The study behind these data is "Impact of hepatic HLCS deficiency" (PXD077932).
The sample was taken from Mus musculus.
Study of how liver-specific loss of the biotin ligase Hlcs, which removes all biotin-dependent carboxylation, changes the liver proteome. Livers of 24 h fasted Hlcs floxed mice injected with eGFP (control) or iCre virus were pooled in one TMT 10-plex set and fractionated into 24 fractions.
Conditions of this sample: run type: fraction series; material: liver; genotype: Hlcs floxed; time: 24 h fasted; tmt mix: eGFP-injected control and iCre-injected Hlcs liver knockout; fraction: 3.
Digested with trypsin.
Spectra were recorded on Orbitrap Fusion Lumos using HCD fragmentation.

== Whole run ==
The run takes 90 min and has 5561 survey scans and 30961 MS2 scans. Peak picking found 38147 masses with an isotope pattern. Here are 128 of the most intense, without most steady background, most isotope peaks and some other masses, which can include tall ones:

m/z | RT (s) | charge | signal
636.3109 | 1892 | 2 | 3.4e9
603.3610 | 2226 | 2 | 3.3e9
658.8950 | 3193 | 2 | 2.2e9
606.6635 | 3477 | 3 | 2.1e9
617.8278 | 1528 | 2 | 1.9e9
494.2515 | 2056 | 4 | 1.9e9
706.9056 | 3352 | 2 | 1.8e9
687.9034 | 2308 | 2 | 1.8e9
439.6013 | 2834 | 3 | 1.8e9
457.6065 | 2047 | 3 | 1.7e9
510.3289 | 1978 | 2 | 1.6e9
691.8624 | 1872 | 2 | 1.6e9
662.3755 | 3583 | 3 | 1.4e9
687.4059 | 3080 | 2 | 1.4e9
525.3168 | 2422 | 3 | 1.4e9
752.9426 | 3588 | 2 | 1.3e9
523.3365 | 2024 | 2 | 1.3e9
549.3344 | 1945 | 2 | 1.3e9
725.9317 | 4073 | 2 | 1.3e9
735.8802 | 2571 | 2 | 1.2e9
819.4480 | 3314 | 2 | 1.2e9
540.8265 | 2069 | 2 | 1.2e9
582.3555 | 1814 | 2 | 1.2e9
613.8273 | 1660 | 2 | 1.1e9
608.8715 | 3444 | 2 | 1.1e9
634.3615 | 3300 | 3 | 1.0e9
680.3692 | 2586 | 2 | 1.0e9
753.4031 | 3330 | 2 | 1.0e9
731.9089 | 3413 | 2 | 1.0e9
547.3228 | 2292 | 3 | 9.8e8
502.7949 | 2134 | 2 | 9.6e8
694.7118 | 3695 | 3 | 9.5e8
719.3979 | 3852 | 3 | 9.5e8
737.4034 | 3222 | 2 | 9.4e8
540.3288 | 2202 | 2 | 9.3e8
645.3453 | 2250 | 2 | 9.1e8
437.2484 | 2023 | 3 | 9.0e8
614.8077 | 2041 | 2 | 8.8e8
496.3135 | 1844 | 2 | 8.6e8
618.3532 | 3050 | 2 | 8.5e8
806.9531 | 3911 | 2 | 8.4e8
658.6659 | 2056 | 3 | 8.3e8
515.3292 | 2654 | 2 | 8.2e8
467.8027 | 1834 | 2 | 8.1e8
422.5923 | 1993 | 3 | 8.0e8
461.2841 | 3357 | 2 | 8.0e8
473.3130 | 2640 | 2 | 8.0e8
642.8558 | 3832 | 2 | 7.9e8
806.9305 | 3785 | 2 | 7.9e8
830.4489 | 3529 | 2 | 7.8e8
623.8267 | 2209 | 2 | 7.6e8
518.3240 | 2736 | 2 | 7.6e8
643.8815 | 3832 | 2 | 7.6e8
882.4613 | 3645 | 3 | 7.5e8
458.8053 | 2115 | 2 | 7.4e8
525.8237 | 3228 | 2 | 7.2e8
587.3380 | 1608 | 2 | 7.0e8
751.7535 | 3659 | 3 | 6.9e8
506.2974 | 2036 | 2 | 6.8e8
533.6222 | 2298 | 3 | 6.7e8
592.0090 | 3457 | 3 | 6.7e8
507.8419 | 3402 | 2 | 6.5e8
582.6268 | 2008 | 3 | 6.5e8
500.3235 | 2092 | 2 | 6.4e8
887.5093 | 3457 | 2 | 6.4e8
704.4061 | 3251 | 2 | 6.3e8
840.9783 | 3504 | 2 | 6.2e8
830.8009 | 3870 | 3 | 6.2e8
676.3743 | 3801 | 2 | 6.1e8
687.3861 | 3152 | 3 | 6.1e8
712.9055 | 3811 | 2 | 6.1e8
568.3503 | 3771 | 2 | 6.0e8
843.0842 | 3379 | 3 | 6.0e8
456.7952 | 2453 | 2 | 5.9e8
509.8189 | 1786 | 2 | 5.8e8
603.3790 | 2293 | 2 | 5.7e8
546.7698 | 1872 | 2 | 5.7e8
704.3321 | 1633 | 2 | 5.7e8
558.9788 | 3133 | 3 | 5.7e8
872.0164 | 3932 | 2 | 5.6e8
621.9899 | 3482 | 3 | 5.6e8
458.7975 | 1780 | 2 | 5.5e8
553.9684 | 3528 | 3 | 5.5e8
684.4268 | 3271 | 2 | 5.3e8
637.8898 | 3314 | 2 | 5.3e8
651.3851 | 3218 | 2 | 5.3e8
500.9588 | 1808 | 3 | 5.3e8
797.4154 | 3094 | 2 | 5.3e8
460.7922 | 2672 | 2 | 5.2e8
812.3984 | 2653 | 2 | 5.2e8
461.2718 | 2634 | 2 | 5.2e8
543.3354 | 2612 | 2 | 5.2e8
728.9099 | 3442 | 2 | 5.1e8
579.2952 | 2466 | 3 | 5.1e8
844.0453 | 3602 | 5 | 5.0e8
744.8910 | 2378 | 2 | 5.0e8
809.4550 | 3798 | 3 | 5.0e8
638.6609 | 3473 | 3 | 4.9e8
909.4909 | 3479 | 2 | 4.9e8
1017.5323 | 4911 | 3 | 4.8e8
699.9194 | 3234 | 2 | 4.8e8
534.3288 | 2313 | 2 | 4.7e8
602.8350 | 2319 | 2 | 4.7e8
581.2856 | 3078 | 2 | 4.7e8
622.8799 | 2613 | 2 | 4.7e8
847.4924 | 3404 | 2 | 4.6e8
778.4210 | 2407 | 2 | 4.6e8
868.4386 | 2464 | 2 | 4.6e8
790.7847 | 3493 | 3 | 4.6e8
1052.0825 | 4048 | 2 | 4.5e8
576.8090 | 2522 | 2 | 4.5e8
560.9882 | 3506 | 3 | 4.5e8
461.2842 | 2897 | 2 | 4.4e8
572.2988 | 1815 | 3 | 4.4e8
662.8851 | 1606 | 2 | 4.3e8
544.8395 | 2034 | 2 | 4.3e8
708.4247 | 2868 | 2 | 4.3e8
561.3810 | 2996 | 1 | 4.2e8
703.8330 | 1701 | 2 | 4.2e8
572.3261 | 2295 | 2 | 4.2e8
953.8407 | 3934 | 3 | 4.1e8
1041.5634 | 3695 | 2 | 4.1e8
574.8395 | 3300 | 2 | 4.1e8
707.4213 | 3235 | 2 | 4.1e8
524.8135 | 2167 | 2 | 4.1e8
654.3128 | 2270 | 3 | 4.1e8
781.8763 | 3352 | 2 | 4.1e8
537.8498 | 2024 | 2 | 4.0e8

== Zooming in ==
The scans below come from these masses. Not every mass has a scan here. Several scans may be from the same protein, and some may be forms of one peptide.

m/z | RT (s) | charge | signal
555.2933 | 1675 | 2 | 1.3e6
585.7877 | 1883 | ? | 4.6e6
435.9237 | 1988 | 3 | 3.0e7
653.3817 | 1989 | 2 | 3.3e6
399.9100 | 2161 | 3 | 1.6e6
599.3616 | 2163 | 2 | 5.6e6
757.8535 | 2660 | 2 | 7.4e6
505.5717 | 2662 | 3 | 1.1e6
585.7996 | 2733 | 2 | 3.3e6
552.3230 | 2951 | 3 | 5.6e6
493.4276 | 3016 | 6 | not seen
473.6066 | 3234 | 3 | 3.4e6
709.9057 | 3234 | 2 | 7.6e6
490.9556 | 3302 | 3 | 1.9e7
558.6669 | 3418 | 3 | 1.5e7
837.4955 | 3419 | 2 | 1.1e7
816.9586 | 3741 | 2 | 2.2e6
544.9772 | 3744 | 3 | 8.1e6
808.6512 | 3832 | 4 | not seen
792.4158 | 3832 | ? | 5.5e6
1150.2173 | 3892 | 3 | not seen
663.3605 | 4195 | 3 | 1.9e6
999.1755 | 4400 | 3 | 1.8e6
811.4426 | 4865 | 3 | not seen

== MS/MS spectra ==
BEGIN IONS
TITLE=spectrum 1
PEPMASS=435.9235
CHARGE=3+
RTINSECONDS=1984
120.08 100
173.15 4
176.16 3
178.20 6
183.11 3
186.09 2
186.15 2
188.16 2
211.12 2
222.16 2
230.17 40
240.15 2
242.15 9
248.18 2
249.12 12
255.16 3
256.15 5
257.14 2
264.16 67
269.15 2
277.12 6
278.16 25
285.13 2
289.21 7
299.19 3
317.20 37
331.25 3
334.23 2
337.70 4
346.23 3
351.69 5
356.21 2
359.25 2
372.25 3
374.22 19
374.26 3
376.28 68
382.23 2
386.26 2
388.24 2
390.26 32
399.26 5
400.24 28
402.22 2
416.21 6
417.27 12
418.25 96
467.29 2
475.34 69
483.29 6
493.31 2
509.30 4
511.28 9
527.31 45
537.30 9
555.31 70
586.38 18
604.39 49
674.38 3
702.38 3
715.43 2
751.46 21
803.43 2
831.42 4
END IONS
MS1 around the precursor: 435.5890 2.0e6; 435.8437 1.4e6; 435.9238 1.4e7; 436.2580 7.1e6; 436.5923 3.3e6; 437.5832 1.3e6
Marked peaks:
- y1, 376.28
- y2, 475.34
- y3, 604.39
- y4, 751.46
- b1, 317.20
- b2, 418.25
- b3, 555.31
- b3++, 278.16
- b4, 702.38
- b4++, 351.69
- b5, 831.42
- b5++, 416.21
- y1-NH3, 359.25
- y3-H2O, 586.38
- b2-H2O, 400.24
- b3-H2O, 537.30
- b3-H2O++, 269.15
- a1, 289.21
- a2, 390.26
- a3, 527.31
- a4, 674.38
- a5, 803.43
- int FE-CO, 249.12
- int HF-CO, 257.14
- int FE, 277.12
- int HF, 285.13
- immonium F, 120.08
- cleaved tag, 230.17
Top hit: [TMT6plex]-STHFEVK[TMT6plex], 99%

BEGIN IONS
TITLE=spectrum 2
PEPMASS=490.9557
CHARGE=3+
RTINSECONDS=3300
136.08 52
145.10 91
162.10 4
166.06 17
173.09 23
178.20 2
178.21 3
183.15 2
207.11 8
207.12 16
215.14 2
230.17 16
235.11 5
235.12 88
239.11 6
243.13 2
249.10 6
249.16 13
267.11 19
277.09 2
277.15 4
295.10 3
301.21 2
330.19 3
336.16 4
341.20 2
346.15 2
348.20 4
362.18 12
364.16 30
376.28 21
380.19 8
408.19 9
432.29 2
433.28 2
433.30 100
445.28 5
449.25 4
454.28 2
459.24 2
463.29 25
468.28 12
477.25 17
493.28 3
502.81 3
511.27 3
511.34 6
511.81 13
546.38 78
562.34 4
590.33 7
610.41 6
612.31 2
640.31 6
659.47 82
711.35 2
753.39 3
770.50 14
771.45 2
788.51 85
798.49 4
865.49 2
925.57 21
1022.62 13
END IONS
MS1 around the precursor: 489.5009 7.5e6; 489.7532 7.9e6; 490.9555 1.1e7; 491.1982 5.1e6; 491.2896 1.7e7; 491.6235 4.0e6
Marked peaks:
- y1, 376.28
- y2, 433.30
- y3, 546.38
- y4, 659.47
- y5, 788.51
- y6, 925.57
- y6++, 463.29
- y7, 1022.62
- y7++, 511.81
- b2, 173.09
- b3, 336.16
- y5-H2O, 770.50
- y6-H2O++, 454.28
- y7-H2O++, 502.81
- a2, 145.10
- int AY-CO, 207.11
- int PH-CO, 207.12
- int EL-CO, 215.14
- int AY, 235.11
- int PH, 235.12
- int HE-CO, 239.11
- int EL, 243.13
- int HE-H2O, 249.10
- int YL-CO, 249.16
- int HE, 267.11
- int YL, 277.15
- int PHE-H2O, 346.15
- int LPH, 348.20
- int HEL-H2O, 362.18
- int PHE, 364.16
- int HEL, 380.19
- int LPHE, 477.25
- int HELL, 493.28
- int YLPH, 511.27
- int PHELL, 590.33
- immonium Y, 136.08
- cleaved tag, 230.17
Top hit: TAYLPHELLGK[TMT6plex], 99%

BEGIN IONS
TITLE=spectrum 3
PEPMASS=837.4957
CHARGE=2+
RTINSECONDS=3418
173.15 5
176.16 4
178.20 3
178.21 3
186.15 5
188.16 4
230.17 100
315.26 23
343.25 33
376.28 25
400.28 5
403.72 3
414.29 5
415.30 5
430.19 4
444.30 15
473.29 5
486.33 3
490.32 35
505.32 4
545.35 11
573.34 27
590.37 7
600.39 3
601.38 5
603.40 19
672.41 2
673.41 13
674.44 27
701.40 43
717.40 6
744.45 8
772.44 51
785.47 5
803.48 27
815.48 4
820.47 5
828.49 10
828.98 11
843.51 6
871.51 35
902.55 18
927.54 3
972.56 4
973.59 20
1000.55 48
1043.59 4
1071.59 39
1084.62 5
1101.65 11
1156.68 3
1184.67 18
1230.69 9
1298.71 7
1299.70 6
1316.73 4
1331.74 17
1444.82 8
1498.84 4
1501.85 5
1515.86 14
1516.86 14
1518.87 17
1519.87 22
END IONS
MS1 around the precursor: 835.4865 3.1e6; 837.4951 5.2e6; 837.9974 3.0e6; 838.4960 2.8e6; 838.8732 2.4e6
Marked peaks:
- y1, 376.28
- y2, 490.32
- y3, 603.40
- y4, 674.44
- y5, 803.48
- y6, 902.55
- y7, 973.59
- y8, 1101.65
- y9, 1230.69
- y10, 1331.74
- b1, 343.25
- b2, 444.30
- b3, 573.34
- b4, 701.40
- b5, 772.44
- b6, 871.51
- b7, 1000.55
- b8, 1071.59
- b9, 1184.67
- b10, 1298.71
- y2-NH3, 473.29
- y5-H2O, 785.47
- y8-NH3, 1084.62
- a1, 315.26
- a3, 545.35
- a4, 673.41
- a5, 744.45
- a6, 843.51
- a7, 972.56
- a8, 1043.59
- a9, 1156.68
- prec-H2O++, 828.49
- prec-NH3++, 828.98
- int TEQA, 430.19
- cleaved tag, 230.17
Top hit: [TMT6plex]-LTEQAVEAINK[TMT6plex], 99%

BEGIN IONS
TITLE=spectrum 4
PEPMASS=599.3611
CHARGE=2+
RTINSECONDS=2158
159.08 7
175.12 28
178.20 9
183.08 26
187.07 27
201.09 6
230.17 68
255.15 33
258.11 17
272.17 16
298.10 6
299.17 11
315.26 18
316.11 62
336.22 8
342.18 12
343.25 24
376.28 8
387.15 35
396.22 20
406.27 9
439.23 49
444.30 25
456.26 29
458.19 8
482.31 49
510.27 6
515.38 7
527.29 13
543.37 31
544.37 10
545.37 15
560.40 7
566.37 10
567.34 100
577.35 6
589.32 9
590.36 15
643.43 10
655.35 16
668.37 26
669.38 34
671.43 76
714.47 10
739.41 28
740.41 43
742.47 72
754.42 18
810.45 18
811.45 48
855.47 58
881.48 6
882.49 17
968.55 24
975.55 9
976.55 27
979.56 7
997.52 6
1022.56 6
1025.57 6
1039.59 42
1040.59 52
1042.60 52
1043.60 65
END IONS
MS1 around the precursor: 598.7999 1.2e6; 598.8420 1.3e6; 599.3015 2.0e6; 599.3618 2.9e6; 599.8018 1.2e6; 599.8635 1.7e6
Marked peaks:
- y1, 175.12
- y4, 456.26
- y5, 527.29
- y6, 655.35
- y7, 754.42
- y8, 855.47
- b1, 343.25
- b2, 444.30
- b3, 543.37
- b4, 671.43
- b5, 742.47
- y3-NH3, 342.18
- y4-NH3, 439.23
- y5-NH3, 510.27
- y5-H2O++, 255.15
- a1, 315.26
- a3, 515.38
- a4, 643.43
- a5, 714.47
- prec-H2O++, 590.36
- int VQA, 299.17
- int VQAP, 396.22
- cleaved tag, 230.17
Top hit: [TMT6plex]-LTVQAPPSR, 98%

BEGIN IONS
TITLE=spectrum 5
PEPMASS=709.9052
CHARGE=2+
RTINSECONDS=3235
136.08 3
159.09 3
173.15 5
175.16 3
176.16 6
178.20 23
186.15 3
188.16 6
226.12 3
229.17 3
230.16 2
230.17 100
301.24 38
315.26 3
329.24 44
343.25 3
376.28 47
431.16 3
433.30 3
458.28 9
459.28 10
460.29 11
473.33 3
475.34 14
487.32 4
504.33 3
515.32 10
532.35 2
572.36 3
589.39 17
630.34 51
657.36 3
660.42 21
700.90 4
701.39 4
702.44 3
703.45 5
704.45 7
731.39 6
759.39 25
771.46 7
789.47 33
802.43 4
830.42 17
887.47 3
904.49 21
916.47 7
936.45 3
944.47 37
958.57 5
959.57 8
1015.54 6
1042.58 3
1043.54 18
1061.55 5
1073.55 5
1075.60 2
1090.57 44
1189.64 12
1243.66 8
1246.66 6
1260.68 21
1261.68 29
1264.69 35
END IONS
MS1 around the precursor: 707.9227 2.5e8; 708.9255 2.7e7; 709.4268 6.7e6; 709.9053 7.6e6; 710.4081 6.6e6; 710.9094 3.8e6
Marked peaks:
- y1, 376.28
- y2, 475.34
- y3, 589.39
- y4, 660.42
- y5, 789.47
- y6, 904.49
- y7, 1090.57
- b1, 329.24
- b2, 515.32
- b3, 630.34
- b4, 759.39
- b5, 830.42
- b6, 944.47
- b7, 1043.54
- y3-NH3, 572.36
- y5-H2O, 771.46
- y6-NH3, 887.47
- y7-NH3, 1073.55
- a1, 301.24
- a2, 487.32
- a4, 731.39
- a5, 802.43
- a6, 916.47
- a7, 1015.54
- prec-H2O++, 700.90
- prec-NH3++, 701.39
- int WDE, 431.16
- immonium W, 159.09
- cleaved tag, 230.17
Top hit: [TMT6plex]-VWDEANVK[TMT6plex], 99%

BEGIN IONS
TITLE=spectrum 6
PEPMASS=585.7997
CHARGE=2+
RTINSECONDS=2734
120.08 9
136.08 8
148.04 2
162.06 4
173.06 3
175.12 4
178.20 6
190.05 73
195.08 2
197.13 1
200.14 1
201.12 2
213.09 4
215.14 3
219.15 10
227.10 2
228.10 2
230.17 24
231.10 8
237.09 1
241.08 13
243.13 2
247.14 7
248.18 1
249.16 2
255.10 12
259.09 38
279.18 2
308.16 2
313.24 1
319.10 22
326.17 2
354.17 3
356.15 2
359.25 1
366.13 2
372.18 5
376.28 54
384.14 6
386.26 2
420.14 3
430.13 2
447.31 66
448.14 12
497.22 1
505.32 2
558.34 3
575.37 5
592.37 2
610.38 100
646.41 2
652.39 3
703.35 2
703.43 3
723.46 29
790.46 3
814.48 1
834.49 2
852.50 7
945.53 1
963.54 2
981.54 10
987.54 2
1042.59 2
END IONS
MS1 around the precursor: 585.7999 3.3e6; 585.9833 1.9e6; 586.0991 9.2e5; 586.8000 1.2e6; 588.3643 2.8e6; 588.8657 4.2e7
Marked peaks:
- y1, 376.28
- y2, 447.31
- y3, 610.38
- y4, 723.46
- y5, 852.50
- y6, 981.54
- b1, 190.05
- b2, 319.10
- b3, 448.14
- y1-NH3, 359.25
- y3-H2O, 592.37
- y5-H2O, 834.49
- y6-H2O, 963.54
- b2-CH4SO, 255.10
- b3-CH4SO, 384.14
- b3-H2O, 430.13
- b4-CH4SO, 497.22
- a1, 162.06
- a3, 420.14
- int EI-CO, 215.14
- int EE-CO, 231.10
- int EE-H2O, 241.08
- int EI, 243.13
- int EE, 259.09
- int EEI-H2O, 354.17
- int EEI, 372.18
- immonium Y, 136.08
- cleaved tag, 230.17
Top hit: [Acetyl]-M[Oxidation]EEIYAK[TMT6plex], 99%

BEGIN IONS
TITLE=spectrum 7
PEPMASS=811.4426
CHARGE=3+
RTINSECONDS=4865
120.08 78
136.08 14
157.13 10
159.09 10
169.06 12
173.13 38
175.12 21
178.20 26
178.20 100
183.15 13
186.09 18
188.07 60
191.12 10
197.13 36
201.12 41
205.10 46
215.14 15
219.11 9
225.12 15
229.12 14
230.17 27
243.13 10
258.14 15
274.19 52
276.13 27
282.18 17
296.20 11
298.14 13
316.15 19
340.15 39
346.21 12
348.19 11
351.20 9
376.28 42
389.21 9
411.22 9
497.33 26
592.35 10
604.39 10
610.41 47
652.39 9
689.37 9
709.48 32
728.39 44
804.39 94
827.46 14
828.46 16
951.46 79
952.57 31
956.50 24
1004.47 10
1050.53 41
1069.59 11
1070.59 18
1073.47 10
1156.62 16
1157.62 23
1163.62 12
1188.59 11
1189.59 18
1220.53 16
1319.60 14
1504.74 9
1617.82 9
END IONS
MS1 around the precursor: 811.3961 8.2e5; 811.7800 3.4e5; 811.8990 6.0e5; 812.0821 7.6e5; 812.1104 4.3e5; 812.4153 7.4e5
Marked peaks:
- y1, 175.12
- y2, 274.19
- y3, 389.21
- y6, 728.39
- y7, 827.46
- y8, 956.50
- y9, 1069.59
- y10, 1156.62
- b5, 689.37
- b6, 804.39
- b7, 951.46
- b8, 1050.53
- b9, 1163.62
- immonium F, 120.08
- cleaved tag, 230.17
- y10 iso1, 1157.62
Top hit: [TMT6plex]-LSSGDDFVLLSLEVPLEDVR, 99%
Likely interfering peptide: [TMT6plex]-GPLLVQDVVFTDEM[Oxidation]AHFDR, 3+, precursor 812.08. Ions: b3 497.33, b4 610.41, b5 709.48, b7 952.57

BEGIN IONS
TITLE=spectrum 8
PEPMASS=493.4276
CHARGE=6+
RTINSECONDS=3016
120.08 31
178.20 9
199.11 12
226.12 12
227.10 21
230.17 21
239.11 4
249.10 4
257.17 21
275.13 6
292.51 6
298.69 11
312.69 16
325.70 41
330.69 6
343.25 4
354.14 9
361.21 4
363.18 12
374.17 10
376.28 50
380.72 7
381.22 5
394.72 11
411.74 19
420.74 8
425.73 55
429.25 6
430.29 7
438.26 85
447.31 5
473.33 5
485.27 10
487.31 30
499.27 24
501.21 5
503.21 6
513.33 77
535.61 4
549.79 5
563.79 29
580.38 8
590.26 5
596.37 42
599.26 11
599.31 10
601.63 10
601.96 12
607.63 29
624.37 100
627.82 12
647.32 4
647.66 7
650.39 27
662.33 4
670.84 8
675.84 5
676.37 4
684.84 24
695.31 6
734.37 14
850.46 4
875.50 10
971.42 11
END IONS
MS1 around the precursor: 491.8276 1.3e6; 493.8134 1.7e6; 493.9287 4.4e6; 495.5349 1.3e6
Marked peaks:
- y1, 376.28
- y2, 513.33
- y2++, 257.17
- y3, 650.39
- y3++, 325.70
- y5, 875.50
- y5++, 438.26
- y5+++, 292.51
- y9++, 676.37
- b1, 343.25
- b2, 430.29
- b3, 487.31
- b4, 624.37
- b4++, 312.69
- b5++, 361.21
- b6, 850.46
- b6++, 425.73
- b7++, 499.27
- b8++, 563.79
- b9++, 599.31
- b10++, 627.82
- b11++, 684.84
- b12++, 734.37
- b13+++, 535.61
- b15+++, 607.63
- y4-NH3++, 381.22
- b11-H2O++, 675.84
- a4, 596.37
- int PE-CO, 199.11
- int PQ, 226.12
- int PE, 227.10
- int HT, 239.11
- int HH, 275.13
- int HTD, 354.14
- int PQH, 363.18
- int PEF, 374.17
- int HTDF, 501.21
- int PEFE, 503.21
- immonium F, 120.08
- cleaved tag, 230.17
Top hit: [TMT6plex]-LSGHPEFEAGNVHTDFIPQHHK[TMT6plex], 99%

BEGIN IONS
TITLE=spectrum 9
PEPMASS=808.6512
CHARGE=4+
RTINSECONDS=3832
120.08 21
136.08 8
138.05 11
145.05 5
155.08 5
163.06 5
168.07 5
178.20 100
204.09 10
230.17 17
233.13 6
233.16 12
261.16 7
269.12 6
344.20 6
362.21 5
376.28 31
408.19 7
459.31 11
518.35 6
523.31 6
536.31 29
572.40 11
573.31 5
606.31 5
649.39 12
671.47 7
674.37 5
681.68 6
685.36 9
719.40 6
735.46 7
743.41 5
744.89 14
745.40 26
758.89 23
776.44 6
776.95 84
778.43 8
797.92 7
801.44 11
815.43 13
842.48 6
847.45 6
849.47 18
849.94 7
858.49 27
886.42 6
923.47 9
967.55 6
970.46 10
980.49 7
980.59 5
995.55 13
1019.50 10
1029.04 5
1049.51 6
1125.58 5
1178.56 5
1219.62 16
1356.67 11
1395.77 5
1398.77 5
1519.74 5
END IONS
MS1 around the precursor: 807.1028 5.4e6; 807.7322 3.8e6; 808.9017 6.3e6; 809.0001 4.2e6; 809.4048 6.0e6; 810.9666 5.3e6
Marked peaks:
- y1, 376.28
- y2, 536.31
- y3, 649.39
- y4, 778.43
- y5, 849.47
- y7, 1125.58
- b5, 674.37
- b6, 745.40
- b7, 858.49
- b8, 995.55
- b12++, 685.36
- b13++, 758.89
- b14++, 815.43
- b16++, 923.47
- b17++, 980.49
- y18-H2O++, 1178.56
- b15-H2O++, 849.94
- a8, 967.55
- immonium F, 120.08
- immonium Y, 136.08
- cleaved tag, 230.17
Top hit: [TMT6plex]-SSAAQAIHPGYGFLSENM[Oxidation]EFAELC[Carbamidomethyl]K[TMT6plex], 99%

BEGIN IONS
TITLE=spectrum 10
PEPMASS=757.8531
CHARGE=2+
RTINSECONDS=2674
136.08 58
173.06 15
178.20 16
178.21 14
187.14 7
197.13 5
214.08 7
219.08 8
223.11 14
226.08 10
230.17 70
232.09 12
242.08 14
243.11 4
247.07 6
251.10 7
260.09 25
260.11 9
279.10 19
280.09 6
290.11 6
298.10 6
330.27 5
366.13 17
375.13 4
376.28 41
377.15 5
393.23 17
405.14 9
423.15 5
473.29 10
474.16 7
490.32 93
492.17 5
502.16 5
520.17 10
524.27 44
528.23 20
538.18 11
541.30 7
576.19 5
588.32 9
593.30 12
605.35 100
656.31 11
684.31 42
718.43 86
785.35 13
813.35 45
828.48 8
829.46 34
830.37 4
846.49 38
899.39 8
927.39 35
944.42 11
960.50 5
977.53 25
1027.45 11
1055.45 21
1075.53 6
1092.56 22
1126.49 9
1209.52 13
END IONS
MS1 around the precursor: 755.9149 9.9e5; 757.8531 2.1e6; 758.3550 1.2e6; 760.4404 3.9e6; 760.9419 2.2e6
Marked peaks:
- y1, 376.28
- y2, 490.32
- y3, 605.35
- y4, 718.43
- y5, 846.49
- y6, 977.53
- y7, 1092.56
- b2, 173.06
- b3, 260.09
- b4, 423.15
- b5, 538.18
- y2-NH3, 473.29
- y3-NH3, 588.32
- y5-H2O, 828.48
- y5-NH3, 829.46
- y6-NH3, 960.50
- y7-NH3, 1075.53
- b3-H2O, 242.08
- b4-H2O, 405.14
- b5-H2O, 520.17
- a3, 232.09
- int DM-CO, 219.08
- int SY-CO, 223.11
- int DM, 247.07
- int SY, 251.10
- int MQ, 260.11
- int YD, 279.10
- int SYD, 366.13
- int DMQ, 375.13
- immonium Y, 136.08
- cleaved tag, 230.17
Top hit: DGSYDMQIDNK[TMT6plex], 99%

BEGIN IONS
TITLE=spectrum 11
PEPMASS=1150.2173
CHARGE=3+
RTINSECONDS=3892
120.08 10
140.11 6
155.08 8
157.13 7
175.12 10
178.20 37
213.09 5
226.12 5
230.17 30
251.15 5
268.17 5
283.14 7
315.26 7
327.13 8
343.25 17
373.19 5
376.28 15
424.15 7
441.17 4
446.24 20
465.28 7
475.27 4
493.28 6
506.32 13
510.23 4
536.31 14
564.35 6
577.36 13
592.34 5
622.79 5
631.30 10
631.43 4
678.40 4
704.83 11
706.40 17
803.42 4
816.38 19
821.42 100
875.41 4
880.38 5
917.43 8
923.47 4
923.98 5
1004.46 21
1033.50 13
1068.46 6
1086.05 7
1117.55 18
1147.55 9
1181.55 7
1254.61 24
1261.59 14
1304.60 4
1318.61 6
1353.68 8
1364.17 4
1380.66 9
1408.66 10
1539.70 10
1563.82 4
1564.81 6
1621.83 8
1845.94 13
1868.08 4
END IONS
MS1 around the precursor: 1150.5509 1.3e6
Marked peaks:
- y1, 175.12
- y4, 510.23
- y8, 880.38
- y10, 1068.46
- y11, 1181.55
- y12, 1318.61
- b1, 343.25
- b2, 506.32
- b3, 577.36
- b4, 706.40
- b5, 821.42
- b7, 1033.50
- b8, 1147.55
- b9, 1261.59
- b10, 1408.66
- b11, 1539.70
- y4-CH4SO, 446.24
- y8-CH4SO, 816.38
- y9-CH4SO, 917.43
- y10-CH4SO, 1004.46
- y11-CH4SO, 1117.55
- y12-CH4SO, 1254.61
- y13-CH4SO, 1353.68
- y15-CH4SO, 1563.82
- y19-CH4SO, 1845.94
- b5-H2O, 803.42
- a1, 315.26
- a4, 678.40
- a10, 1380.66
- int PGA, 226.12
- int GPL, 268.17
- int PGAG, 283.14
- int PDN, 327.13
- int PDNN, 441.17
- int PGAGPL, 493.28
- immonium F, 120.08
- cleaved tag, 230.17
Top hit: [TMT6plex]-IYAEDPDNNFMPGAGPLVHLSTPSADM[Oxidation]STR, 99%

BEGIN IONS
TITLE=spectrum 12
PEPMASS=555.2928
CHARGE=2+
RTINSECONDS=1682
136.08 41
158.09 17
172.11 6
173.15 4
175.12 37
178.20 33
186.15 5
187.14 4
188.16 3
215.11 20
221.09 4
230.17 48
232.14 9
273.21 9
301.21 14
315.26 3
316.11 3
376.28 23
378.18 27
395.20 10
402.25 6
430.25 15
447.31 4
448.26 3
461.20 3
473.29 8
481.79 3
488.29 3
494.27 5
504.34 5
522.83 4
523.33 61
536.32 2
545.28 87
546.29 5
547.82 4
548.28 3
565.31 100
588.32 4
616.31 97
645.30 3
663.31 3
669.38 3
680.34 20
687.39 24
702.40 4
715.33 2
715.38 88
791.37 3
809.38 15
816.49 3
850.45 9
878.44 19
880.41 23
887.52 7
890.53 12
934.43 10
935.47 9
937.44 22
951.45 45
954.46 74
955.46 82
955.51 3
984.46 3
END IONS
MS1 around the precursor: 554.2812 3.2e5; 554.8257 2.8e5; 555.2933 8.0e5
Marked peaks:
- y1, 175.12
- y2, 232.14
- y3, 395.20
- y4, 494.27
- y5, 565.31
- y6, 680.34
- y7, 809.38
- b1, 301.21
- b2, 430.25
- b3, 545.28
- b4, 616.31
- b5, 715.38
- b6, 878.44
- b7, 935.47
- y1-NH3, 158.09
- y2-NH3, 215.11
- y3-NH3, 378.18
- y5-NH3, 548.28
- y6-NH3, 663.31
- y7-H2O, 791.37
- a1, 273.21
- a2, 402.25
- a4, 588.32
- a5, 687.39
- a6, 850.45
- prec-H2O++, 546.29
- int YG, 221.09
- int EDA, 316.11
- immonium Y, 136.08
- cleaved tag, 230.17
Top hit: [TMT6plex]-AEDAVYGR, 99%

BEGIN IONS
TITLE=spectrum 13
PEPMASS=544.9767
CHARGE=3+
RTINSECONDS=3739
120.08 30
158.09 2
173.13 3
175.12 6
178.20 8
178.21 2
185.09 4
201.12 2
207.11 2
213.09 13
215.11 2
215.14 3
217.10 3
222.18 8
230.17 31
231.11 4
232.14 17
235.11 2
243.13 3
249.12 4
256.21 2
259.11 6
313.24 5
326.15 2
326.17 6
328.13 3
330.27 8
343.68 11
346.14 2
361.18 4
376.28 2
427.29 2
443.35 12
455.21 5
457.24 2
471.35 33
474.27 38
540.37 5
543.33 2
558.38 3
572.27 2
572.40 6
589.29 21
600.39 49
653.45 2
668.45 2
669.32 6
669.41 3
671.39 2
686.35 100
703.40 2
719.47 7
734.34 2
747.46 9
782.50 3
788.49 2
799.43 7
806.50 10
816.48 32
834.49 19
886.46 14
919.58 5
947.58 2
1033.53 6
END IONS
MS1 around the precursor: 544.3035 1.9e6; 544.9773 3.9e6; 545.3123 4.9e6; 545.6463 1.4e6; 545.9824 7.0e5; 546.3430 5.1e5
Marked peaks:
- y1, 175.12
- y2, 232.14
- y3, 361.18
- y4, 474.27
- y5, 589.29
- y6, 686.35
- y6++, 343.68
- y7, 799.43
- y8, 886.46
- y9, 1033.53
- b2, 471.35
- b3, 600.39
- b4, 747.46
- b5, 834.49
- b6, 947.58
- y1-NH3, 158.09
- y2-NH3, 215.11
- y4-NH3, 457.24
- y5-NH3, 572.27
- y6-NH3, 669.32
- b5-H2O, 816.48
- a1, 330.27
- a2, 443.35
- a3, 572.40
- a4, 719.47
- a5, 806.50
- a6, 919.58
- int SL-CO, 173.13
- int PD-CO, 185.09
- int SL, 201.12
- int FS-CO, 207.11
- int PD, 213.09
- int IE-CO, 215.14
- int FS-H2O, 217.10
- int FS, 235.11
- int IE, 243.13
- int LPD, 326.17
- int PDLE, 455.21
- immonium F, 120.08
- cleaved tag, 230.17
Top hit: K[TMT6plex]IEFSLPDLEGR, 80% / [TMT6plex]-KIEFSLPDLEGR, 20%

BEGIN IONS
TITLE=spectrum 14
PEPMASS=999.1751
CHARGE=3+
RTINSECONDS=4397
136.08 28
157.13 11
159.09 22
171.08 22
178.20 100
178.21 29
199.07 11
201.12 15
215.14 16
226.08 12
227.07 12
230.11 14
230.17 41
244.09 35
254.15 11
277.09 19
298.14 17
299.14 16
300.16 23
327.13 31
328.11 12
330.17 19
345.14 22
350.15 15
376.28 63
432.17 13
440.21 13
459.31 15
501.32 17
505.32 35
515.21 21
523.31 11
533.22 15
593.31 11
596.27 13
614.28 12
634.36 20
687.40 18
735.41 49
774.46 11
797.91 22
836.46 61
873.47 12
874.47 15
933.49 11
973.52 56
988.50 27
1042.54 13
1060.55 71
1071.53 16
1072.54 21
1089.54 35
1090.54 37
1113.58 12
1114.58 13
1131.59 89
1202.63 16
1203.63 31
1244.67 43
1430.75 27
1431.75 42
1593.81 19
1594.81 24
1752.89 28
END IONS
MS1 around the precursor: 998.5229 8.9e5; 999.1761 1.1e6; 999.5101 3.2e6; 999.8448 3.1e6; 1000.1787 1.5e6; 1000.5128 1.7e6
Marked peaks:
- y1, 376.28
- y2, 505.32
- y3, 634.36
- y4, 735.41
- y5, 836.46
- y6, 973.52
- y7, 1060.55
- y8, 1131.59
- y9, 1244.67
- y10, 1430.75
- y11, 1593.81
- b4, 432.17
- b5, 533.22
- y7-H2O, 1042.54
- y8-H2O, 1113.58
- b2-H2O, 171.08
- b3-H2O, 299.14
- b5-H2O, 515.21
- b6-H2O, 614.28
- b20-H2O++, 1071.53
- int TV, 201.12
- int TL, 215.14
- int TQ, 230.11
- int QD, 244.09
- int LDA, 300.16
- int TQD-H2O, 327.13
- int TLD, 330.17
- int TQD, 345.14
- int YW, 350.15
- immonium Y, 136.08
- immonium W, 159.09
- cleaved tag, 230.17
- y8-H2O iso1, 1114.58
- y10 iso1, 1431.75
- y11 iso1, 1594.81
Top hit: STQDTVVTLDALSAYWIASHTTEEK[TMT6plex], 99%

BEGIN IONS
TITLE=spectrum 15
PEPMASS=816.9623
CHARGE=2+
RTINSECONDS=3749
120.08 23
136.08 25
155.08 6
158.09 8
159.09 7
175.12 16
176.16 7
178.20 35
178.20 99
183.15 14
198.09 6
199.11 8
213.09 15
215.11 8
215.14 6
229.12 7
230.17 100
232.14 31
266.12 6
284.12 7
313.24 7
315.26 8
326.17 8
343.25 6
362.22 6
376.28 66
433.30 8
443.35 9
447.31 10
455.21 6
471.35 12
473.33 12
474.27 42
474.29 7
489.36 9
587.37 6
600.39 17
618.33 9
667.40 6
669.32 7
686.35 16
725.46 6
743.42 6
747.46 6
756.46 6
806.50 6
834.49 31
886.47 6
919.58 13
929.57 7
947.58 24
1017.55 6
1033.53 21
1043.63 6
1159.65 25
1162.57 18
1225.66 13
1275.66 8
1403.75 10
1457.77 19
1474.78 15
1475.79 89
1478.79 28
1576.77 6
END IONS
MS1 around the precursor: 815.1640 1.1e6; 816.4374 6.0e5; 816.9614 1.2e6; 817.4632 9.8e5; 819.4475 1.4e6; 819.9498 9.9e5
Marked peaks:
- y1, 175.12
- y2, 232.14
- y4, 474.27
- y6, 686.35
- y8, 886.47
- y9, 1033.53
- y10, 1162.57
- y11, 1275.66
- b2, 471.35
- b3, 600.39
- b4, 747.46
- b5, 834.49
- b6, 947.58
- b6++, 474.29
- b8, 1159.65
- y1-NH3, 158.09
- y2-NH3, 215.11
- y6-NH3, 669.32
- b6-H2O, 929.57
- a2, 443.35
- a5, 806.50
- a6, 919.58
- int LPD, 326.17
- int PDLE, 455.21
- immonium F, 120.08
- cleaved tag, 230.17
Top hit: [TMT6plex]-KIEFSLPDLEGR, 75% / K[TMT6plex]IEFSLPDLEGR, 25%

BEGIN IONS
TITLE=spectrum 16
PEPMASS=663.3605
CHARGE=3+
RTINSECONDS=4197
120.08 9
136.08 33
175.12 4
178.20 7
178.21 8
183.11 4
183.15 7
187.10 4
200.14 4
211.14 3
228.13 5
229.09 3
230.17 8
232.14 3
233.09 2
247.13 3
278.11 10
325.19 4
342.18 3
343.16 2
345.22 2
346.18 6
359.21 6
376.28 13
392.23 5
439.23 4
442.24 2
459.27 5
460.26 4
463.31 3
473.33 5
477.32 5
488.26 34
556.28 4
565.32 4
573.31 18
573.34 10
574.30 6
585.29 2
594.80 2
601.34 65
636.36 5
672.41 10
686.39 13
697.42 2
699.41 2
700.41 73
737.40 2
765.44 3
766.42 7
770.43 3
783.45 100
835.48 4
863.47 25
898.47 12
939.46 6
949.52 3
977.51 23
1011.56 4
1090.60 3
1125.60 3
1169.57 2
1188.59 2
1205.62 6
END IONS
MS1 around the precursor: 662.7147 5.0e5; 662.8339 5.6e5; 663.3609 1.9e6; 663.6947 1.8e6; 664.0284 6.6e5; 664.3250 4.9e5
Marked peaks:
- y1, 175.12
- y2, 232.14
- y3, 345.22
- y4, 459.27
- y5, 573.31
- y6, 686.39
- y7, 783.45
- y7++, 392.23
- y8, 898.47
- y9, 1011.56
- y10, 1125.60
- b1, 359.21
- b2, 488.26
- b3, 601.34
- b4, 700.41
- b5, 863.47
- b6, 977.51
- b7, 1090.60
- b8, 1205.62
- y4-NH3, 442.24
- y5-NH3, 556.28
- y7-NH3, 766.42
- b8-NH3, 1188.59
- a2, 460.26
- a3, 573.34
- a4, 672.41
- a5, 835.48
- a6, 949.52
- int PL-CO, 183.15
- int NL-CO, 200.14
- int PL, 211.14
- int NL, 228.13
- int NN, 229.09
- int YN, 278.11
- int PLN, 325.19
- int LNN, 342.18
- int NLD, 343.16
- int PLNN, 439.23
- immonium Y, 136.08
- cleaved tag, 230.17
Top hit: [TMT6plex]-EELVYNLDPLNNLGR, 99%

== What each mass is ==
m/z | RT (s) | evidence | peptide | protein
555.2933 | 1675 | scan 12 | [TMT6plex]-AEDAVYGR | Srsf1
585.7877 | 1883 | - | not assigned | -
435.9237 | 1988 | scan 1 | [TMT6plex]-STHFEVK[TMT6plex] | C4b (or a close relative)
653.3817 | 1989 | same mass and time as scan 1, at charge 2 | [TMT6plex]-STHFEVK[TMT6plex] | C4b (or a close relative)
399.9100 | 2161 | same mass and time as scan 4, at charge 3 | [TMT6plex]-LTVQAPPSR | C4b
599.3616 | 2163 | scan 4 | [TMT6plex]-LTVQAPPSR | C4b
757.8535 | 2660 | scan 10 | DGSYDMQIDNK[TMT6plex] | Mccc1
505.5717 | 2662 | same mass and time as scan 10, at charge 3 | DGSYDMQIDNK[TMT6plex] | Mccc1
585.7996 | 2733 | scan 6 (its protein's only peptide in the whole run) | [Acetyl]-M[Oxidation]EEIYAK[TMT6plex] | Nup43 (rests on one peptide)
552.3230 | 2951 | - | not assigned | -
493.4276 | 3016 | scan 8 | [TMT6plex]-LSGHPEFEAGNVHTDFIPQHHK[TMT6plex] | Mccc1
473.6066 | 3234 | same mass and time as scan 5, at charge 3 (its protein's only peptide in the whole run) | [TMT6plex]-VWDEANVK[TMT6plex] | Sdsl (rests on one peptide)
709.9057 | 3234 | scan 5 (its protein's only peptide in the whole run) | [TMT6plex]-VWDEANVK[TMT6plex] | Sdsl (rests on one peptide)
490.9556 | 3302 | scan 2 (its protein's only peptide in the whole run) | TAYLPHELLGK[TMT6plex] | Dap3 (rests on one peptide)
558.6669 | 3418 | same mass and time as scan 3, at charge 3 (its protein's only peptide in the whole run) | [TMT6plex]-LTEQAVEAINK[TMT6plex] | Cpped1 (rests on one peptide)
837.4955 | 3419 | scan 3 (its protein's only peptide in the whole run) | [TMT6plex]-LTEQAVEAINK[TMT6plex] | Cpped1 (rests on one peptide)
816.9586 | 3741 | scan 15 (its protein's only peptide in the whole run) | [TMT6plex]-KIEFSLPDLEGR (site uncertain) | Psmc2 (rests on one peptide)
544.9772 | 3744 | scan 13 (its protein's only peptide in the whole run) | K[TMT6plex]IEFSLPDLEGR (site uncertain) | Psmc2 (rests on one peptide)
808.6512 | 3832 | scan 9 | [TMT6plex]-SSAAQAIHPGYGFLSENM[Oxidation]EFAELC[Carbamidomethyl]K[TMT6plex] | Mccc1
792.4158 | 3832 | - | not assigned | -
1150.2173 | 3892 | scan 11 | [TMT6plex]-IYAEDPDNNFMPGAGPLVHLSTPSADM[Oxidation]STR | Mccc1
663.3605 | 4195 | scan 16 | [TMT6plex]-EELVYNLDPLNNLGR | C4b
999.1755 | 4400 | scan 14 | STQDTVVTLDALSAYWIASHTTEEK[TMT6plex] | C4b (or a close relative)
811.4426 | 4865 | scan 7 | [TMT6plex]-LSSGDDFVLLSLEVPLEDVR | C4b (or a close relative)

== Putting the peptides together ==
- Scans 1, 4, 7, 14 and 16: 5 peptides of Complement C4-B (C4b, P01029). These scans cover residues 74-93, 226-232, 457-465, 938-952 and 1297-1321 of its 1738 residues. 3 of the peptides could also come from a close relative.
- Scans 8, 9, 10 and 11: 4 peptides of Methylcrotonoyl-CoA carboxylase subunit alpha, mitochondrial (Mccc1, Q99MR8). These scans cover residues 115-139, 382-411, 469-490 and 567-577 of its 717 residues.